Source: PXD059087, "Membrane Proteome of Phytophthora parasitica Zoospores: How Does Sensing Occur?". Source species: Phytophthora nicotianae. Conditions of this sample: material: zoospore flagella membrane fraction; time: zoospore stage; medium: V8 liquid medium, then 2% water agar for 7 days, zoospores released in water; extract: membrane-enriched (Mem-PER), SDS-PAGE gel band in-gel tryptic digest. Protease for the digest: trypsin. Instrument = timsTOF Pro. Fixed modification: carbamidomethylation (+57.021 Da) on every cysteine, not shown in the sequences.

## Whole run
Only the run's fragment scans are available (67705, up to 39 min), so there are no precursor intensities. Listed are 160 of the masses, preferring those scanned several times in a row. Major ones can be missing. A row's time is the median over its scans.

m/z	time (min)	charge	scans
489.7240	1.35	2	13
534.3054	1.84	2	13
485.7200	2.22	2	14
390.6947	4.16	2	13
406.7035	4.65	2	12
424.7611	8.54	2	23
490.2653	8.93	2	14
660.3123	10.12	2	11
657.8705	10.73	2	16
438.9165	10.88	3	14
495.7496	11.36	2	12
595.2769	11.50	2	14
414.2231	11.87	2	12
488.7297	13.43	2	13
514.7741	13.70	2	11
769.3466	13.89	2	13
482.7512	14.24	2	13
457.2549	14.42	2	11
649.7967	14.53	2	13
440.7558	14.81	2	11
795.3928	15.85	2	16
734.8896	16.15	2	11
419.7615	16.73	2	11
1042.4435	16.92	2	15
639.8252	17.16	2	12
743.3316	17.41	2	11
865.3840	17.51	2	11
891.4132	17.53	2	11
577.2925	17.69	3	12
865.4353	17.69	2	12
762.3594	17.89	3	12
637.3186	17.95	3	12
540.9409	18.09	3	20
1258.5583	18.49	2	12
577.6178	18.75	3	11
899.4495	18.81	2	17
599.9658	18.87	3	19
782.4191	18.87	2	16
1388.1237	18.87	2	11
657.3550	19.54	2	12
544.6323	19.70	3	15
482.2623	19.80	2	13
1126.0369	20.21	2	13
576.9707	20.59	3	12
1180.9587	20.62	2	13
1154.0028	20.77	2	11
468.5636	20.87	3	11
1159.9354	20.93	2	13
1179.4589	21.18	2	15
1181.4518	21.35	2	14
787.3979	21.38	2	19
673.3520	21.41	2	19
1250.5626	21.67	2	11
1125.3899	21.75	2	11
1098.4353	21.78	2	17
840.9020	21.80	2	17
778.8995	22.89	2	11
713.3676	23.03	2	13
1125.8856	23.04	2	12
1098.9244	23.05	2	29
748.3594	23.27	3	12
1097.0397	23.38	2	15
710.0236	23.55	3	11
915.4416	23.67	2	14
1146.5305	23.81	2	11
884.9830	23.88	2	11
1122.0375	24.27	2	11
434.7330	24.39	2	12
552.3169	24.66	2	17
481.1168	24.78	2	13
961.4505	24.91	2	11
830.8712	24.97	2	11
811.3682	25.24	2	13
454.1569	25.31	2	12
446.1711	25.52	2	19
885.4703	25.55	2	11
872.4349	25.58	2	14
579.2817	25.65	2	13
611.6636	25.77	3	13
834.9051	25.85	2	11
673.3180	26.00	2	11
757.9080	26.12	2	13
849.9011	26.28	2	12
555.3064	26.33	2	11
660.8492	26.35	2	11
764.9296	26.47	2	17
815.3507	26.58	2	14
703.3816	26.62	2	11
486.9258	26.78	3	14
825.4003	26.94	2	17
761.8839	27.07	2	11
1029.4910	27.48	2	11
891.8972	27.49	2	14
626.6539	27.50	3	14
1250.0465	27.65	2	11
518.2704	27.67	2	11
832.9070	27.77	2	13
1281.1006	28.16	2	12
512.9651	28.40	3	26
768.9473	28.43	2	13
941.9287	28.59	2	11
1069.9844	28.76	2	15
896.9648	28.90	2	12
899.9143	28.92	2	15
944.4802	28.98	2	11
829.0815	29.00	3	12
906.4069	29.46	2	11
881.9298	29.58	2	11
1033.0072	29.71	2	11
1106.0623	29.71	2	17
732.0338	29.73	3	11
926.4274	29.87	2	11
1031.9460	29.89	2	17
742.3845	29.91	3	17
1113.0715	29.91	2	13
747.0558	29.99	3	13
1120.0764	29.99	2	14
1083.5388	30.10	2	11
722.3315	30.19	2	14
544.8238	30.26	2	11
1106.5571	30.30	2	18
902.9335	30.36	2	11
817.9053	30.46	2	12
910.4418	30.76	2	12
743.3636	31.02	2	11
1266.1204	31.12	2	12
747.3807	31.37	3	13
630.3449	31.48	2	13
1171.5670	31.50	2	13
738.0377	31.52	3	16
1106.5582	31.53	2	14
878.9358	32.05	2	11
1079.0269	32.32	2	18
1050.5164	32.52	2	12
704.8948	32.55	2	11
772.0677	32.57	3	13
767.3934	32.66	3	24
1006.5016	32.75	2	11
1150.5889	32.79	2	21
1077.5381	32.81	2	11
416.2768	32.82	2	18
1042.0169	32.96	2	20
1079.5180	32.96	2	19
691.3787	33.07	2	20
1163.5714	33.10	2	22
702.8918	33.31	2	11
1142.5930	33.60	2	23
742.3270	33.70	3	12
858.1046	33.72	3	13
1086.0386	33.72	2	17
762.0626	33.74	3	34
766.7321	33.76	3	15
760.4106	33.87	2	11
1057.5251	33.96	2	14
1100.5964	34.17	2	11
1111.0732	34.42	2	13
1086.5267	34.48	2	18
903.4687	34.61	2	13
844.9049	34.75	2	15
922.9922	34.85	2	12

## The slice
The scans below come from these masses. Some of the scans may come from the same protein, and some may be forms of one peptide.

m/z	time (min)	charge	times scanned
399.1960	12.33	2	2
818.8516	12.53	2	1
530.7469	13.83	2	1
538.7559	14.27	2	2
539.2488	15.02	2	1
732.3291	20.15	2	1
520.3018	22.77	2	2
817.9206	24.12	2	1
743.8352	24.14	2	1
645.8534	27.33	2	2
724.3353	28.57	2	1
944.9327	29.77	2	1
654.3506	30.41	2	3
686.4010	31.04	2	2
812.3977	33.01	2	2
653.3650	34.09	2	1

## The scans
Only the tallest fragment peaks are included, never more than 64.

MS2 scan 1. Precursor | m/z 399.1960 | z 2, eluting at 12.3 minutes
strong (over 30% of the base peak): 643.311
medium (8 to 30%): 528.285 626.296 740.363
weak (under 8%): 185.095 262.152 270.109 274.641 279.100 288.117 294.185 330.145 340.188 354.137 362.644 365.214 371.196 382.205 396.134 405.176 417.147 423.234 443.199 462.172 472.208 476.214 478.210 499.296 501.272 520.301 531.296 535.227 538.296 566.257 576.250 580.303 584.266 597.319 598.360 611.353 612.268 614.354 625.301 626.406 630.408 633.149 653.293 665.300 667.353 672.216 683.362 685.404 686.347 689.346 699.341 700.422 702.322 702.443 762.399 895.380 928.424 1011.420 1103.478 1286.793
Ions assigned:
  270.109 b3
  279.100 internal DY
  294.185 y2
  365.214 y3
  528.285 y4
  625.301 y5-H2O
  643.311 y5
  740.363 y6
Call: GPDYAFK
Match confidence: secure
Other possibilities: none in contention
Protein: Peptidyl-prolyl cis-trans isomerase (AM587_10012640, W2IWX8)

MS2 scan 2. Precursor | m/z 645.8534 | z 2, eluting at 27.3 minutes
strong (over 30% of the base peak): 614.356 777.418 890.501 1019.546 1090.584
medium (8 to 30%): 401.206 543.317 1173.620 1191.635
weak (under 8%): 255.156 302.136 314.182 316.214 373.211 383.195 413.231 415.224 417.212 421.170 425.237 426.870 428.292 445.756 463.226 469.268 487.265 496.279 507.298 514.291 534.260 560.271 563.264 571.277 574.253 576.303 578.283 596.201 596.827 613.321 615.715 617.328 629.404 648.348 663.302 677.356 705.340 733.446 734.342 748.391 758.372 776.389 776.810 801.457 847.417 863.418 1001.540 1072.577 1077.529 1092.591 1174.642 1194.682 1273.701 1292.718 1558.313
Ions assigned:
  302.136 internal TAE
  373.211 a4
  383.195 b4-H2O
  401.206 b4
  415.224 internal TAEL
  428.292 y4
  445.756 y8²⁺
  496.279 b5-H2O
  514.291 b5
  543.317 y5
  614.356 y6
  677.356 b6
  748.391 b7
  777.418 y7
  863.418 b8
  890.501 y8
  1001.540 y9-H2O
  1019.546 y9
  1072.577 y10-H2O
  1090.584 y10
  1173.620 y11-H2O
  1191.635 y11
Call: VTAELYADIAPK
Match confidence: secure
Other possibilities: none in contention
Protein: Peptidyl-prolyl cis-trans isomerase (AM587_10012640, W2IWX8)

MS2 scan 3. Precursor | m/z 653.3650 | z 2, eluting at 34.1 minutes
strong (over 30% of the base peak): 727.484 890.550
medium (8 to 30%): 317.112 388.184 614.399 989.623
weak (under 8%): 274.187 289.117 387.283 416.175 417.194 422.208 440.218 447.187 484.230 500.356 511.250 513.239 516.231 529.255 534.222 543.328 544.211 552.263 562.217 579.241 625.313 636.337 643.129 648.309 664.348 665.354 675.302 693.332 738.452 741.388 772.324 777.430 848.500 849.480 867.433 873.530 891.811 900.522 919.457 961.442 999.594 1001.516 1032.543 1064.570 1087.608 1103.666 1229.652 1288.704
Ions assigned:
  274.187 y2
  289.117 a3
  317.112 b3
  388.184 a4
  416.175 b4
  500.356 y4
  562.217 b5-NH3
  579.241 b5
  614.399 y5
  675.302 b6-NH3
  727.484 y6
  873.530 y7-NH3
  890.550 y7
  919.457 b8
  989.623 y8
  1032.543 b9
  1103.666 y9
Call: SDNVYLNLLVR
Match confidence: secure
Other possibilities: none in contention
Protein: 60S ribosomal protein L18-2 (AM587_10009808, A0A0W8BXI1)

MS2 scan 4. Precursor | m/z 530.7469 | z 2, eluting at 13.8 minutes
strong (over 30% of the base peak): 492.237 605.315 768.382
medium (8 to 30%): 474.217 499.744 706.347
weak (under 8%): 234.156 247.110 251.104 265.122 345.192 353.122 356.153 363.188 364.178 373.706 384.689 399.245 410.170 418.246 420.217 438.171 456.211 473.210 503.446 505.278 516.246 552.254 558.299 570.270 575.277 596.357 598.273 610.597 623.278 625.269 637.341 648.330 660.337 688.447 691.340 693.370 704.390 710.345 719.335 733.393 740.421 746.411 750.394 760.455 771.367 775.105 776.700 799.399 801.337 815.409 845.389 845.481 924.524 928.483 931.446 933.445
Ions assigned:
  265.122 a2
  363.188 y3
  384.689 y6²⁺
  438.171 b3-H2O
  474.217 y4-H2O
  492.237 y4
  605.315 y5
  768.382 y6
  931.446 y7
Call: EYYLEESK
Match confidence: secure
Other possibilities: none in contention
Protein: Peptidase M13 C-terminal domain-containing protein (L914_11594, W2N2K7)

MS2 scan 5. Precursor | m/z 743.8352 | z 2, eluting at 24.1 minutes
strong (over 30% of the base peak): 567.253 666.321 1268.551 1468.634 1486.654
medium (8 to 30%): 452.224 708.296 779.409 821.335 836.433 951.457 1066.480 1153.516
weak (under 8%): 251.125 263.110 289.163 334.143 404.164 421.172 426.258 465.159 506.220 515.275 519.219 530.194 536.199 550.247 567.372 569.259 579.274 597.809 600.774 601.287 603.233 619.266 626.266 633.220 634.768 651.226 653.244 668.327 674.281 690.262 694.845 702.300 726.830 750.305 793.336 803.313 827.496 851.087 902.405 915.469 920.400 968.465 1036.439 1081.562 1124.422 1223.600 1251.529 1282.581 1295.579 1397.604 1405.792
Ions assigned:
  289.163 y2
  334.143 b3
  421.172 b4
  452.224 y3
  465.159 internal FDSD
  536.199 b5
  567.253 y4
  626.266 y11-NH3²⁺
  633.220 b6-H2O
  634.768 y11²⁺
  651.226 b6
  666.321 y5
  708.296 y12²⁺
  779.409 y6
  793.336 a8
  803.313 b8-H2O
  821.335 b8
  836.433 y7
  902.405 b9-H2O
  920.400 b9
  951.457 y8
  1066.480 y9
  1153.516 y10
  1251.529 y11-NH3
  1268.551 y11
  1397.604 y12-H2O
  1486.654 precursor
Call: AFDSDDGLVDYNR
Match confidence: secure
Other possibilities: none in contention
Protein: EF-hand domain-containing protein (L916_03145, W2JMU2)

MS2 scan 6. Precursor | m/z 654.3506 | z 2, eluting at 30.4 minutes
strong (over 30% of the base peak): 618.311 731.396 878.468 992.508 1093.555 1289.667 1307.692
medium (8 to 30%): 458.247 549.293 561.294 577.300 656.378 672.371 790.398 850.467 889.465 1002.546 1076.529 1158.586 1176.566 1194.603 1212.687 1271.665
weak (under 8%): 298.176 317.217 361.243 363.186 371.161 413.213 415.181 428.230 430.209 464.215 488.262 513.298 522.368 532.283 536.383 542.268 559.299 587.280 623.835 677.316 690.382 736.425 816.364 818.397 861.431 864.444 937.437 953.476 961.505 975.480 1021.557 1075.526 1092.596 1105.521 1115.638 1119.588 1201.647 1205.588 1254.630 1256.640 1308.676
Ions assigned:
  298.176 b3-H2O
  317.217 y3
  415.181 internal LGDE
  464.215 internal TTNF
  561.294 y5
  577.300 b5
  618.311 y6
  672.371 b6-H2O
  690.382 b6
  731.396 y7
  861.431 y8-NH3
  878.468 y8
  975.480 y9-NH3
  992.508 y9
  1076.529 y10-NH3
  1093.555 y10
  1194.603 y11
  1307.692 precursor
Call: LTTNFLGDELGK
Match confidence: secure
Other possibilities: none in contention
Protein: Peptidase M13 C-terminal domain-containing protein (L914_11594, W2N2K7)

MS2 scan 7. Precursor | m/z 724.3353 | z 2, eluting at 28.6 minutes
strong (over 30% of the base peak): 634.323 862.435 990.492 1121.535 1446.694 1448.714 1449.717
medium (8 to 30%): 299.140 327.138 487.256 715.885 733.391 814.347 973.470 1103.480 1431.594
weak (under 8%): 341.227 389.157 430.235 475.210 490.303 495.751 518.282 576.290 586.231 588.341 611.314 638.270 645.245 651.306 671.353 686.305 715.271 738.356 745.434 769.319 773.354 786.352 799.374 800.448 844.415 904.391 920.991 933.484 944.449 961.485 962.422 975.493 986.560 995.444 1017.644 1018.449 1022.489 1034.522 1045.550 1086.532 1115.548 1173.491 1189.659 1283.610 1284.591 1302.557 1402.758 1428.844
Ions assigned:
  299.140 a2
  327.138 b2
  430.235 y4
  487.256 y5
  495.751 y9²⁺
  586.231 b4
  634.323 y6
  715.271 b5
  733.391 y7
  786.352 a6
  814.347 b6
  844.415 y8-H2O
  862.435 y8
  973.470 y9-NH3
  990.492 y9
  1018.449 b8
  1121.535 y10
  1284.591 y11
Call: YYMQEVFGPDAK
Match confidence: secure
Other possibilities: none in contention
Protein: Peptidase M13 C-terminal domain-containing protein (L914_11594, W2N2K7)

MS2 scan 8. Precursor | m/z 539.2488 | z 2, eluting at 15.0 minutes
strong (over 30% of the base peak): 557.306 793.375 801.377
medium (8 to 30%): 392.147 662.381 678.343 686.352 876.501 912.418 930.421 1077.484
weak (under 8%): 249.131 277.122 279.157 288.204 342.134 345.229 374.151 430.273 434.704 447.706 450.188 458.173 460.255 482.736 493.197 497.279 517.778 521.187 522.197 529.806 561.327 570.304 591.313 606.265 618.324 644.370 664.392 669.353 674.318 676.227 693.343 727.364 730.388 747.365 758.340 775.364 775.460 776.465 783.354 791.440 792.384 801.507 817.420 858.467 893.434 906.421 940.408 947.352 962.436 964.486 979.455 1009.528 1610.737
Ions assigned:
  277.122 b2
  279.157 y5²⁺
  288.204 y2
  342.134 internal DEP
  345.229 y3
  392.147 b3
  460.255 y4
  493.197 a4
  521.187 b4
  557.306 y5
  686.352 y6
  801.377 y7
  912.418 y8-H2O
  930.421 y8
  1077.484 precursor
Call: FEDEPN[Deamidated]GLR
Match confidence: secure
Other possibilities: none in contention
Protein: Peptidyl-prolyl cis-trans isomerase (AM587_10012640, W2IWX8)

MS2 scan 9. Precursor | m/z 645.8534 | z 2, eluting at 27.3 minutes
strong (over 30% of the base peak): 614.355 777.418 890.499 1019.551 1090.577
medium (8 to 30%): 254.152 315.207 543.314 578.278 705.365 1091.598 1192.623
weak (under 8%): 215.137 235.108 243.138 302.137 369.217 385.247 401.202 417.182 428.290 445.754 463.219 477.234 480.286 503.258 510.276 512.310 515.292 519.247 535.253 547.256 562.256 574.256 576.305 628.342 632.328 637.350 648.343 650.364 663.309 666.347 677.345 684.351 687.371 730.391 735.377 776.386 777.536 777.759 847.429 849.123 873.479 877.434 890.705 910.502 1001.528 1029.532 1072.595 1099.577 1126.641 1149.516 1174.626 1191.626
Same precursor as scan 2 and at about the same time. The peaks in common include that scan's y5, y6, y7, y8, y8²⁺, y9, y10 and y11.
Ions assigned:
  235.108 internal YA
  254.152 b3-H2O
  302.137 internal TAE
  315.207 y3
  401.202 b4
  428.290 y4
  445.754 y8²⁺
  463.219 internal LYAD
  477.234 internal AELY
  510.276 y9²⁺
  543.314 y5
  614.355 y6
  637.350 precursor-NH3²⁺
  677.345 b6
  730.391 b7-H2O
  777.418 y7
  873.479 y8-NH3
  890.499 y8
  1001.528 y9-H2O
  1019.551 y9
  1029.532 b10-H2O
  1090.577 y10
  1191.626 y11
Call: VTAELYADIAPK
Match confidence: secure
Other possibilities: none in contention
Protein: Peptidyl-prolyl cis-trans isomerase (AM587_10012640, W2IWX8)

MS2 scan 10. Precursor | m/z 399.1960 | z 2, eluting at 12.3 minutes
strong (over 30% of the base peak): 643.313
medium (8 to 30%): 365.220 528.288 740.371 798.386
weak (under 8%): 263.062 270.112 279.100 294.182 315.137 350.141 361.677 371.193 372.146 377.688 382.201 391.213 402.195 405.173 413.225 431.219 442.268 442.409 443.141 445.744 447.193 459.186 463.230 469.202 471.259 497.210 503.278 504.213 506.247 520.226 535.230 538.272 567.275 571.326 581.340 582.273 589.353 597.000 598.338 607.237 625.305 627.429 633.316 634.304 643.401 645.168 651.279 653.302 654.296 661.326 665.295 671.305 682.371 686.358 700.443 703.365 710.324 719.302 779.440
Same precursor as scan 1 and at about the same time. The peaks in common include scan 1's b3, y2, y3, y4, y5 and y6.
Ions assigned:
  270.112 b3
  279.100 internal DY
  294.182 y2
  361.677 y6-H2O²⁺
  365.220 y3
  447.193 internal PDYA
  497.210 internal DYAF
  504.213 b5
  528.288 y4
  625.305 y5-H2O
  643.313 y5
  651.279 b6
  740.371 y6
Call: GPDYAFK
Match confidence: secure
Other possibilities: none in contention
Protein: Peptidyl-prolyl cis-trans isomerase (AM587_10012640, W2IWX8)

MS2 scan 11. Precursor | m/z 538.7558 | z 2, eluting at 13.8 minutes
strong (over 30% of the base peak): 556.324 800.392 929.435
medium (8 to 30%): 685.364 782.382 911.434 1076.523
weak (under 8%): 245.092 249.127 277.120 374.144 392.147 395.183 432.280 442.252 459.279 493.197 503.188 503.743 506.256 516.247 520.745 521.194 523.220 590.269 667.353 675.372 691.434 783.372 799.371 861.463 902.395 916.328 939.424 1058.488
Relative to scan 8, the neutral mass is about 0.99 Da lighter. Recurring here: scan 8's b2, b3 and b4. Moved by the same mass: that scan's y5 to 556.324, y6 to 685.364, y7 to 800.392, y8 to 929.435.
Ions assigned:
  249.127 a2
  277.120 b2
  392.147 b3
  493.197 a4
  521.194 b4
  556.324 y5
  667.353 y6-H2O
  685.364 y6
  782.382 y7-H2O
  783.372 y7-NH3
  800.392 y7
  902.395 b8
  911.434 y8-H2O
  929.435 y8
Call: FEDEPNGLR
Match confidence: secure
Other possibilities: none in contention
Protein: Peptidyl-prolyl cis-trans isomerase (AM587_10012640, W2IWX8)

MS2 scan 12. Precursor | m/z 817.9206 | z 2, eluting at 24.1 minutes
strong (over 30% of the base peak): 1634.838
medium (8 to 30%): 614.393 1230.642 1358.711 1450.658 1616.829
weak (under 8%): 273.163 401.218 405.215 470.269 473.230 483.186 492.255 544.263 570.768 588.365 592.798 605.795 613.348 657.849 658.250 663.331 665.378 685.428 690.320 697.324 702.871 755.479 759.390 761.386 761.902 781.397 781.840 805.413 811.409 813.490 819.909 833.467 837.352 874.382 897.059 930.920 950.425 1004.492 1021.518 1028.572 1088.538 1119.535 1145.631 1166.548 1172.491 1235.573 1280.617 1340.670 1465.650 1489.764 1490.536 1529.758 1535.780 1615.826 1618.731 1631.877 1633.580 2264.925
Ions assigned:
  405.215 b3
  492.255 b4
  614.393 y6
  685.428 y7
  690.320 b6-H2O
  761.386 y14²⁺
  813.490 y8
  950.425 b8
  1028.572 y10
  1230.642 y12
  1340.670 y13-H2O
  1358.711 y13
Call: LYQSN[Deamidated]TNQAPLSLGK
Match confidence: probable
Other possibilities: none in contention
Protein: 60S ribosomal protein L18-2 (AM587_10009808, A0A0W8BXI1)

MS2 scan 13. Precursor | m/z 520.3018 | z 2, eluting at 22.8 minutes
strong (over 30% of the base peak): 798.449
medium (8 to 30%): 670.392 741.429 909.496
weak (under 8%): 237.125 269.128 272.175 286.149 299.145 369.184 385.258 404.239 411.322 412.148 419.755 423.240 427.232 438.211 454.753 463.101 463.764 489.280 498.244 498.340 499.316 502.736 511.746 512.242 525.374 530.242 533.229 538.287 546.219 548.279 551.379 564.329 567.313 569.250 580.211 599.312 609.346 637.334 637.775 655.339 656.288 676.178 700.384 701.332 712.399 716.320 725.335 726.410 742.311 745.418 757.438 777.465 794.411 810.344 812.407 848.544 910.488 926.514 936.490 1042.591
Ions assigned:
  272.175 y2
  385.258 y3
  427.232 b5
  454.753 y9-H2O²⁺
  463.764 y9²⁺
  498.340 y4
  637.334 b7-H2O
  655.339 b7
  670.392 y6
  741.429 y7
  798.449 y8
  909.496 y9-NH3
  926.514 y9
Call: IQGAGDLLPR
Match confidence: secure
Other possibilities: none in contention
Protein: Peptidase M13 C-terminal domain-containing protein (L914_11594, W2N2K7)

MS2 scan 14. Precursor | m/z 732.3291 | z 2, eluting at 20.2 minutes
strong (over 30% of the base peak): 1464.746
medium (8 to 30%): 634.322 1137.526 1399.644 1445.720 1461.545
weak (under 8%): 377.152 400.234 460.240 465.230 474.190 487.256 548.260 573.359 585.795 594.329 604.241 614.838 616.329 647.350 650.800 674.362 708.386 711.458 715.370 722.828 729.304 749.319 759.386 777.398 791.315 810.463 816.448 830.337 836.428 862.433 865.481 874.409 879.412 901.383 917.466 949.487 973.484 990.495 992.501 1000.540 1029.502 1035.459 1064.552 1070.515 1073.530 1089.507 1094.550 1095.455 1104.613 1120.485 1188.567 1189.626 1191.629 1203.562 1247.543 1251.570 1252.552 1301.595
Against scan 7, this peptide measures about 15.99 Da heavier. The peaks in common include that scan's y5, y6, y8 and y9. Shifted by that mass: scan 7's b6 to 830.337, y10 to 1137.526.
Ions assigned:
  487.256 y5
  634.322 y6
  650.800 y11²⁺
  715.370 y7-H2O
  830.337 b6
  862.433 y8
  990.495 y9
  1073.530 y10-CH4SO
  1137.526 y10
Call: YYM[Oxidation]QEVFGPDAK
Match confidence: secure
Other possibilities: none in contention
Protein: Peptidase M13 C-terminal domain-containing protein (L914_11594, W2N2K7)

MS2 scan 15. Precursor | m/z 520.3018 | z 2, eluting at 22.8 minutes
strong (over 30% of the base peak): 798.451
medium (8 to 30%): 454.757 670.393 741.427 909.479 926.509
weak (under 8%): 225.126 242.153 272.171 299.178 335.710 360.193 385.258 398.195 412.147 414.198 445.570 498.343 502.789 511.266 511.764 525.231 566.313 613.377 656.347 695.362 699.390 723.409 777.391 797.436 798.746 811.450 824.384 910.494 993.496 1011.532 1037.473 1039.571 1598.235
Same precursor as scan 13 and at about the same time. Recurring here: scan 13's y2, y3, y4, y6, y7, y8 and y9.
Ions assigned:
  225.126 b2-NH3
  242.153 b2
  272.171 y2
  299.178 b3
  385.258 y3
  454.757 y9-H2O²⁺
  498.343 y4
  525.231 b6-NH3
  613.377 y5
  670.393 y6
  741.427 y7
  798.451 y8
  909.479 y9-NH3
  926.509 y9
Call: IQGAGDLLPR
Match confidence: secure
Other possibilities: none in contention
Protein: Peptidase M13 C-terminal domain-containing protein (L914_11594, W2N2K7)

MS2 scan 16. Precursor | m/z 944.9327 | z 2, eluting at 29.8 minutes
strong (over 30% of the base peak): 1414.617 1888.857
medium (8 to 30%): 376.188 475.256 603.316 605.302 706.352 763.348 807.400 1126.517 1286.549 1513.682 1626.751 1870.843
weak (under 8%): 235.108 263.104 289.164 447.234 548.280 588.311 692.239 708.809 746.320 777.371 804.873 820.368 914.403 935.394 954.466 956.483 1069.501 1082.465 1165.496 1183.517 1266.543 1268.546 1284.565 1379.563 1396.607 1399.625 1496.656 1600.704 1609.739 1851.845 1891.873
Ions assigned:
  235.108 a2
  263.104 b2
  289.164 y3
  376.188 b3
  447.234 y5
  475.256 b4
  548.280 y6
  603.316 b5
  605.302 y7
  706.352 y8
  746.320 b6-NH3
  763.348 b6
  804.873 y16-H2O²⁺
  807.400 y9
  820.368 b7
  935.394 b8
  954.466 y10
  1069.501 y11
  1082.465 b9
  1126.517 y12
  1165.496 b10-H2O
  1183.517 b10
  1266.543 b11-H2O
  1268.546 y13-H2O
  1284.565 b11
  1286.549 y13
  1396.607 y14-H2O
  1414.617 y14
  1496.656 y15-NH3
  1513.682 y15
  1600.704 b15
  1609.739 y16-NH3
  1626.751 y16
  1888.857 precursor
Call: DFIVQCGDFTTGTGTGGR
Match confidence: secure
Other possibilities: none in contention
Protein: Peptidyl-prolyl cis-trans isomerase (AM587_10012640, W2IWX8)

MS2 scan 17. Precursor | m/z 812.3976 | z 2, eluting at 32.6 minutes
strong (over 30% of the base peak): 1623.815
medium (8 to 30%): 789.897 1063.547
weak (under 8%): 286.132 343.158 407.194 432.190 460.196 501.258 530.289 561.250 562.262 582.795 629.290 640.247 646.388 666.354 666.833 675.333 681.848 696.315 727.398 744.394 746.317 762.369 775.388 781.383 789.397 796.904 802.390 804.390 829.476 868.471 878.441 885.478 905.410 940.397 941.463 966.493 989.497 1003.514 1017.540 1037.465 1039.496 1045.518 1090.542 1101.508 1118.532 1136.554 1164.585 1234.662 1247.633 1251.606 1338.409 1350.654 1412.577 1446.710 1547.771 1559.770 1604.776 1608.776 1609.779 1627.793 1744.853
Ions assigned:
  460.196 b3
  561.250 b4
  582.795 y11²⁺
  666.833 y12-H2O²⁺
  675.333 y6-H2O
  762.369 y7-H2O
  966.493 y9
  1045.518 y10-H2O
  1063.547 y10
  1164.585 y11
  1350.654 y12
Call: SWWTPSVSAQFAEK
Match confidence: favoured
Other possibilities: none in contention
Protein: Peptidase M13 C-terminal domain-containing protein (L914_11594, W2N2K7), if the peptide is right

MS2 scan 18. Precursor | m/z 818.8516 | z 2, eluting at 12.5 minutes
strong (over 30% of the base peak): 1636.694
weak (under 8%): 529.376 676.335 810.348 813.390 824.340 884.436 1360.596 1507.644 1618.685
Ions assigned:
  676.335 y7
  810.348 precursor-NH3²⁺
  813.390 y8
  884.436 y9
  1360.596 y13
  1507.644 y14
Call: EFTDEMAHEGANTGK
Match confidence: probable
Other possibilities: none in contention
Protein: Peptidyl-prolyl cis-trans isomerase (AM587_10012640, W2IWX8)

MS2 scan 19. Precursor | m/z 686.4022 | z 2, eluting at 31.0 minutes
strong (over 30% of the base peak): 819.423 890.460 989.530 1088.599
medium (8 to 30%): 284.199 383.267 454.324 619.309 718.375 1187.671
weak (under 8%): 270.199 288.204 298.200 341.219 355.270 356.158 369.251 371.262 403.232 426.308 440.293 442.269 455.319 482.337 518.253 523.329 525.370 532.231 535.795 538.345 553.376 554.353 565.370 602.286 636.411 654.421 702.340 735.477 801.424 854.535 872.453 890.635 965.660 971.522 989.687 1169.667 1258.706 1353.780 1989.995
Ions assigned:
  284.199 b3
  288.204 y2
  355.270 a4
  369.251 internal AVVV
  383.267 b4
  403.232 y3
  482.337 b5
  535.795 y10-H2O²⁺
  553.376 b6
  602.286 y5-NH3
  619.309 y5
  636.411 b7-H2O
  654.421 b7
  718.375 y6
  735.477 b8-H2O
  819.423 y7
  854.535 b9
  872.453 y8-H2O
  890.460 y8
  971.522 y9-H2O
  989.530 y9
  1088.599 y10
  1169.667 y11-H2O
  1187.671 y11
  1258.706 y12
Call: IAVVVATVTDDIR
Match confidence: secure
Other possibilities: none in contention
Protein: 60S ribosomal protein L18-2 (AM587_10009808, A0A0W8BXI1)

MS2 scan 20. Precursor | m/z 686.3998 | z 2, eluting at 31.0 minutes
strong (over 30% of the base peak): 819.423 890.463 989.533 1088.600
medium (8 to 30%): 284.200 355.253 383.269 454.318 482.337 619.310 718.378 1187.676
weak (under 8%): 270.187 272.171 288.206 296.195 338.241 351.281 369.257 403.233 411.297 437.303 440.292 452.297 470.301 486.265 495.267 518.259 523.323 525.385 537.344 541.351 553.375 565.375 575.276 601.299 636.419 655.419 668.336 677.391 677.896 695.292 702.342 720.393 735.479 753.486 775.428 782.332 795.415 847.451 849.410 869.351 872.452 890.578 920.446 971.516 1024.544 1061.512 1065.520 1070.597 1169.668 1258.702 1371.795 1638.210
The same precursor as scan 19 and at about the same time. The peaks in common include scan 19's y5, y6, y7, y8, y9, y10, y11 and y12.
Ions assigned:
  284.200 b3
  288.206 y2
  383.269 b4
  403.233 y3
  482.337 b5
  486.265 y9-H2O²⁺
  495.267 y9²⁺
  518.259 y4
  553.375 b6
  601.299 y5-H2O
  619.310 y5
  636.419 b7-H2O
  677.391 precursor-H2O²⁺
  677.896 precursor-NH3²⁺
  718.378 y6
  735.479 b8-H2O
  753.486 b8
  819.423 y7
  872.452 y8-H2O
  890.463 y8
  971.516 y9-H2O
  989.533 y9
  1070.597 y10-H2O
  1088.600 y10
  1169.668 y11-H2O
  1187.676 y11
  1258.702 y12
  1371.795 precursor
Call: IAVVVATVTDDIR
Match confidence: secure
Other possibilities: none in contention
Protein: 60S ribosomal protein L18-2 (AM587_10009808, A0A0W8BXI1)

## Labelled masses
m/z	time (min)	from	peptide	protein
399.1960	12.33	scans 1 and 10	GPDYAFK	Peptidyl-prolyl cis-trans isomerase (W2IWX8)
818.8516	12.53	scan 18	EFTDEMAHEGANTGK	Peptidyl-prolyl cis-trans isomerase (W2IWX8)
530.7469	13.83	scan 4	EYYLEESK	Peptidase M13 C-terminal domain-containing protein (W2N2K7)
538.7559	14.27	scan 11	FEDEPNGLR	Peptidyl-prolyl cis-trans isomerase (W2IWX8)
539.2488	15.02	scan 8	FEDEPN[Deamidated]GLR	Peptidyl-prolyl cis-trans isomerase (W2IWX8)
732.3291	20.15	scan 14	YYM[Oxidation]QEVFGPDAK	Peptidase M13 C-terminal domain-containing protein (W2N2K7)
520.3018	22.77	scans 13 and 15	IQGAGDLLPR	Peptidase M13 C-terminal domain-containing protein (W2N2K7)
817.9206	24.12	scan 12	LYQSN[Deamidated]TNQAPLSLGK	60S ribosomal protein L18-2 (A0A0W8BXI1)
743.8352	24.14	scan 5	AFDSDDGLVDYNR	EF-hand domain-containing protein (W2JMU2)
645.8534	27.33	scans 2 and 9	VTAELYADIAPK	Peptidyl-prolyl cis-trans isomerase (W2IWX8)
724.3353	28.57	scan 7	YYMQEVFGPDAK	Peptidase M13 C-terminal domain-containing protein (W2N2K7)
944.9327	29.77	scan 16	DFIVQCGDFTTGTGTGGR	Peptidyl-prolyl cis-trans isomerase (W2IWX8)
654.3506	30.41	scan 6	LTTNFLGDELGK	Peptidase M13 C-terminal domain-containing protein (W2N2K7)
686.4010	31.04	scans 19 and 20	IAVVVATVTDDIR	60S ribosomal protein L18-2 (A0A0W8BXI1)
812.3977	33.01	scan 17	SWWTPSVSAQFAEK (uncertain)	Peptidase M13 C-terminal domain-containing protein (W2N2K7), if the peptide is right
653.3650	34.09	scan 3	SDNVYLNLLVR	60S ribosomal protein L18-2 (A0A0W8BXI1)

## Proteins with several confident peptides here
- Scans 1, 2, 8, 9, 10, 11, 16 and 18: 5 peptides of Peptidyl-prolyl cis-trans isomerase (AM587_10012640, W2IWX8). These scans cover residues 56-70, 104-115, 129-135, 145-162 and 169-177 of its 256 residues.
- Scans 3, 12, 19 and 20: 3 peptides of 60S ribosomal protein L18-2 (AM587_10009808, A0A0W8BXI1). These scans cover residues 65-75, 96-110 and 122-134 of its 235 residues.
- Scans 4, 6, 7, 13, 14 and 15: 4 peptides of Peptidase M13 C-terminal domain-containing protein (L914_11594, W2N2K7). These scans cover residues 221-228, 373-382 and 389-412 of its 1180 residues. Scan 17 may belong here too.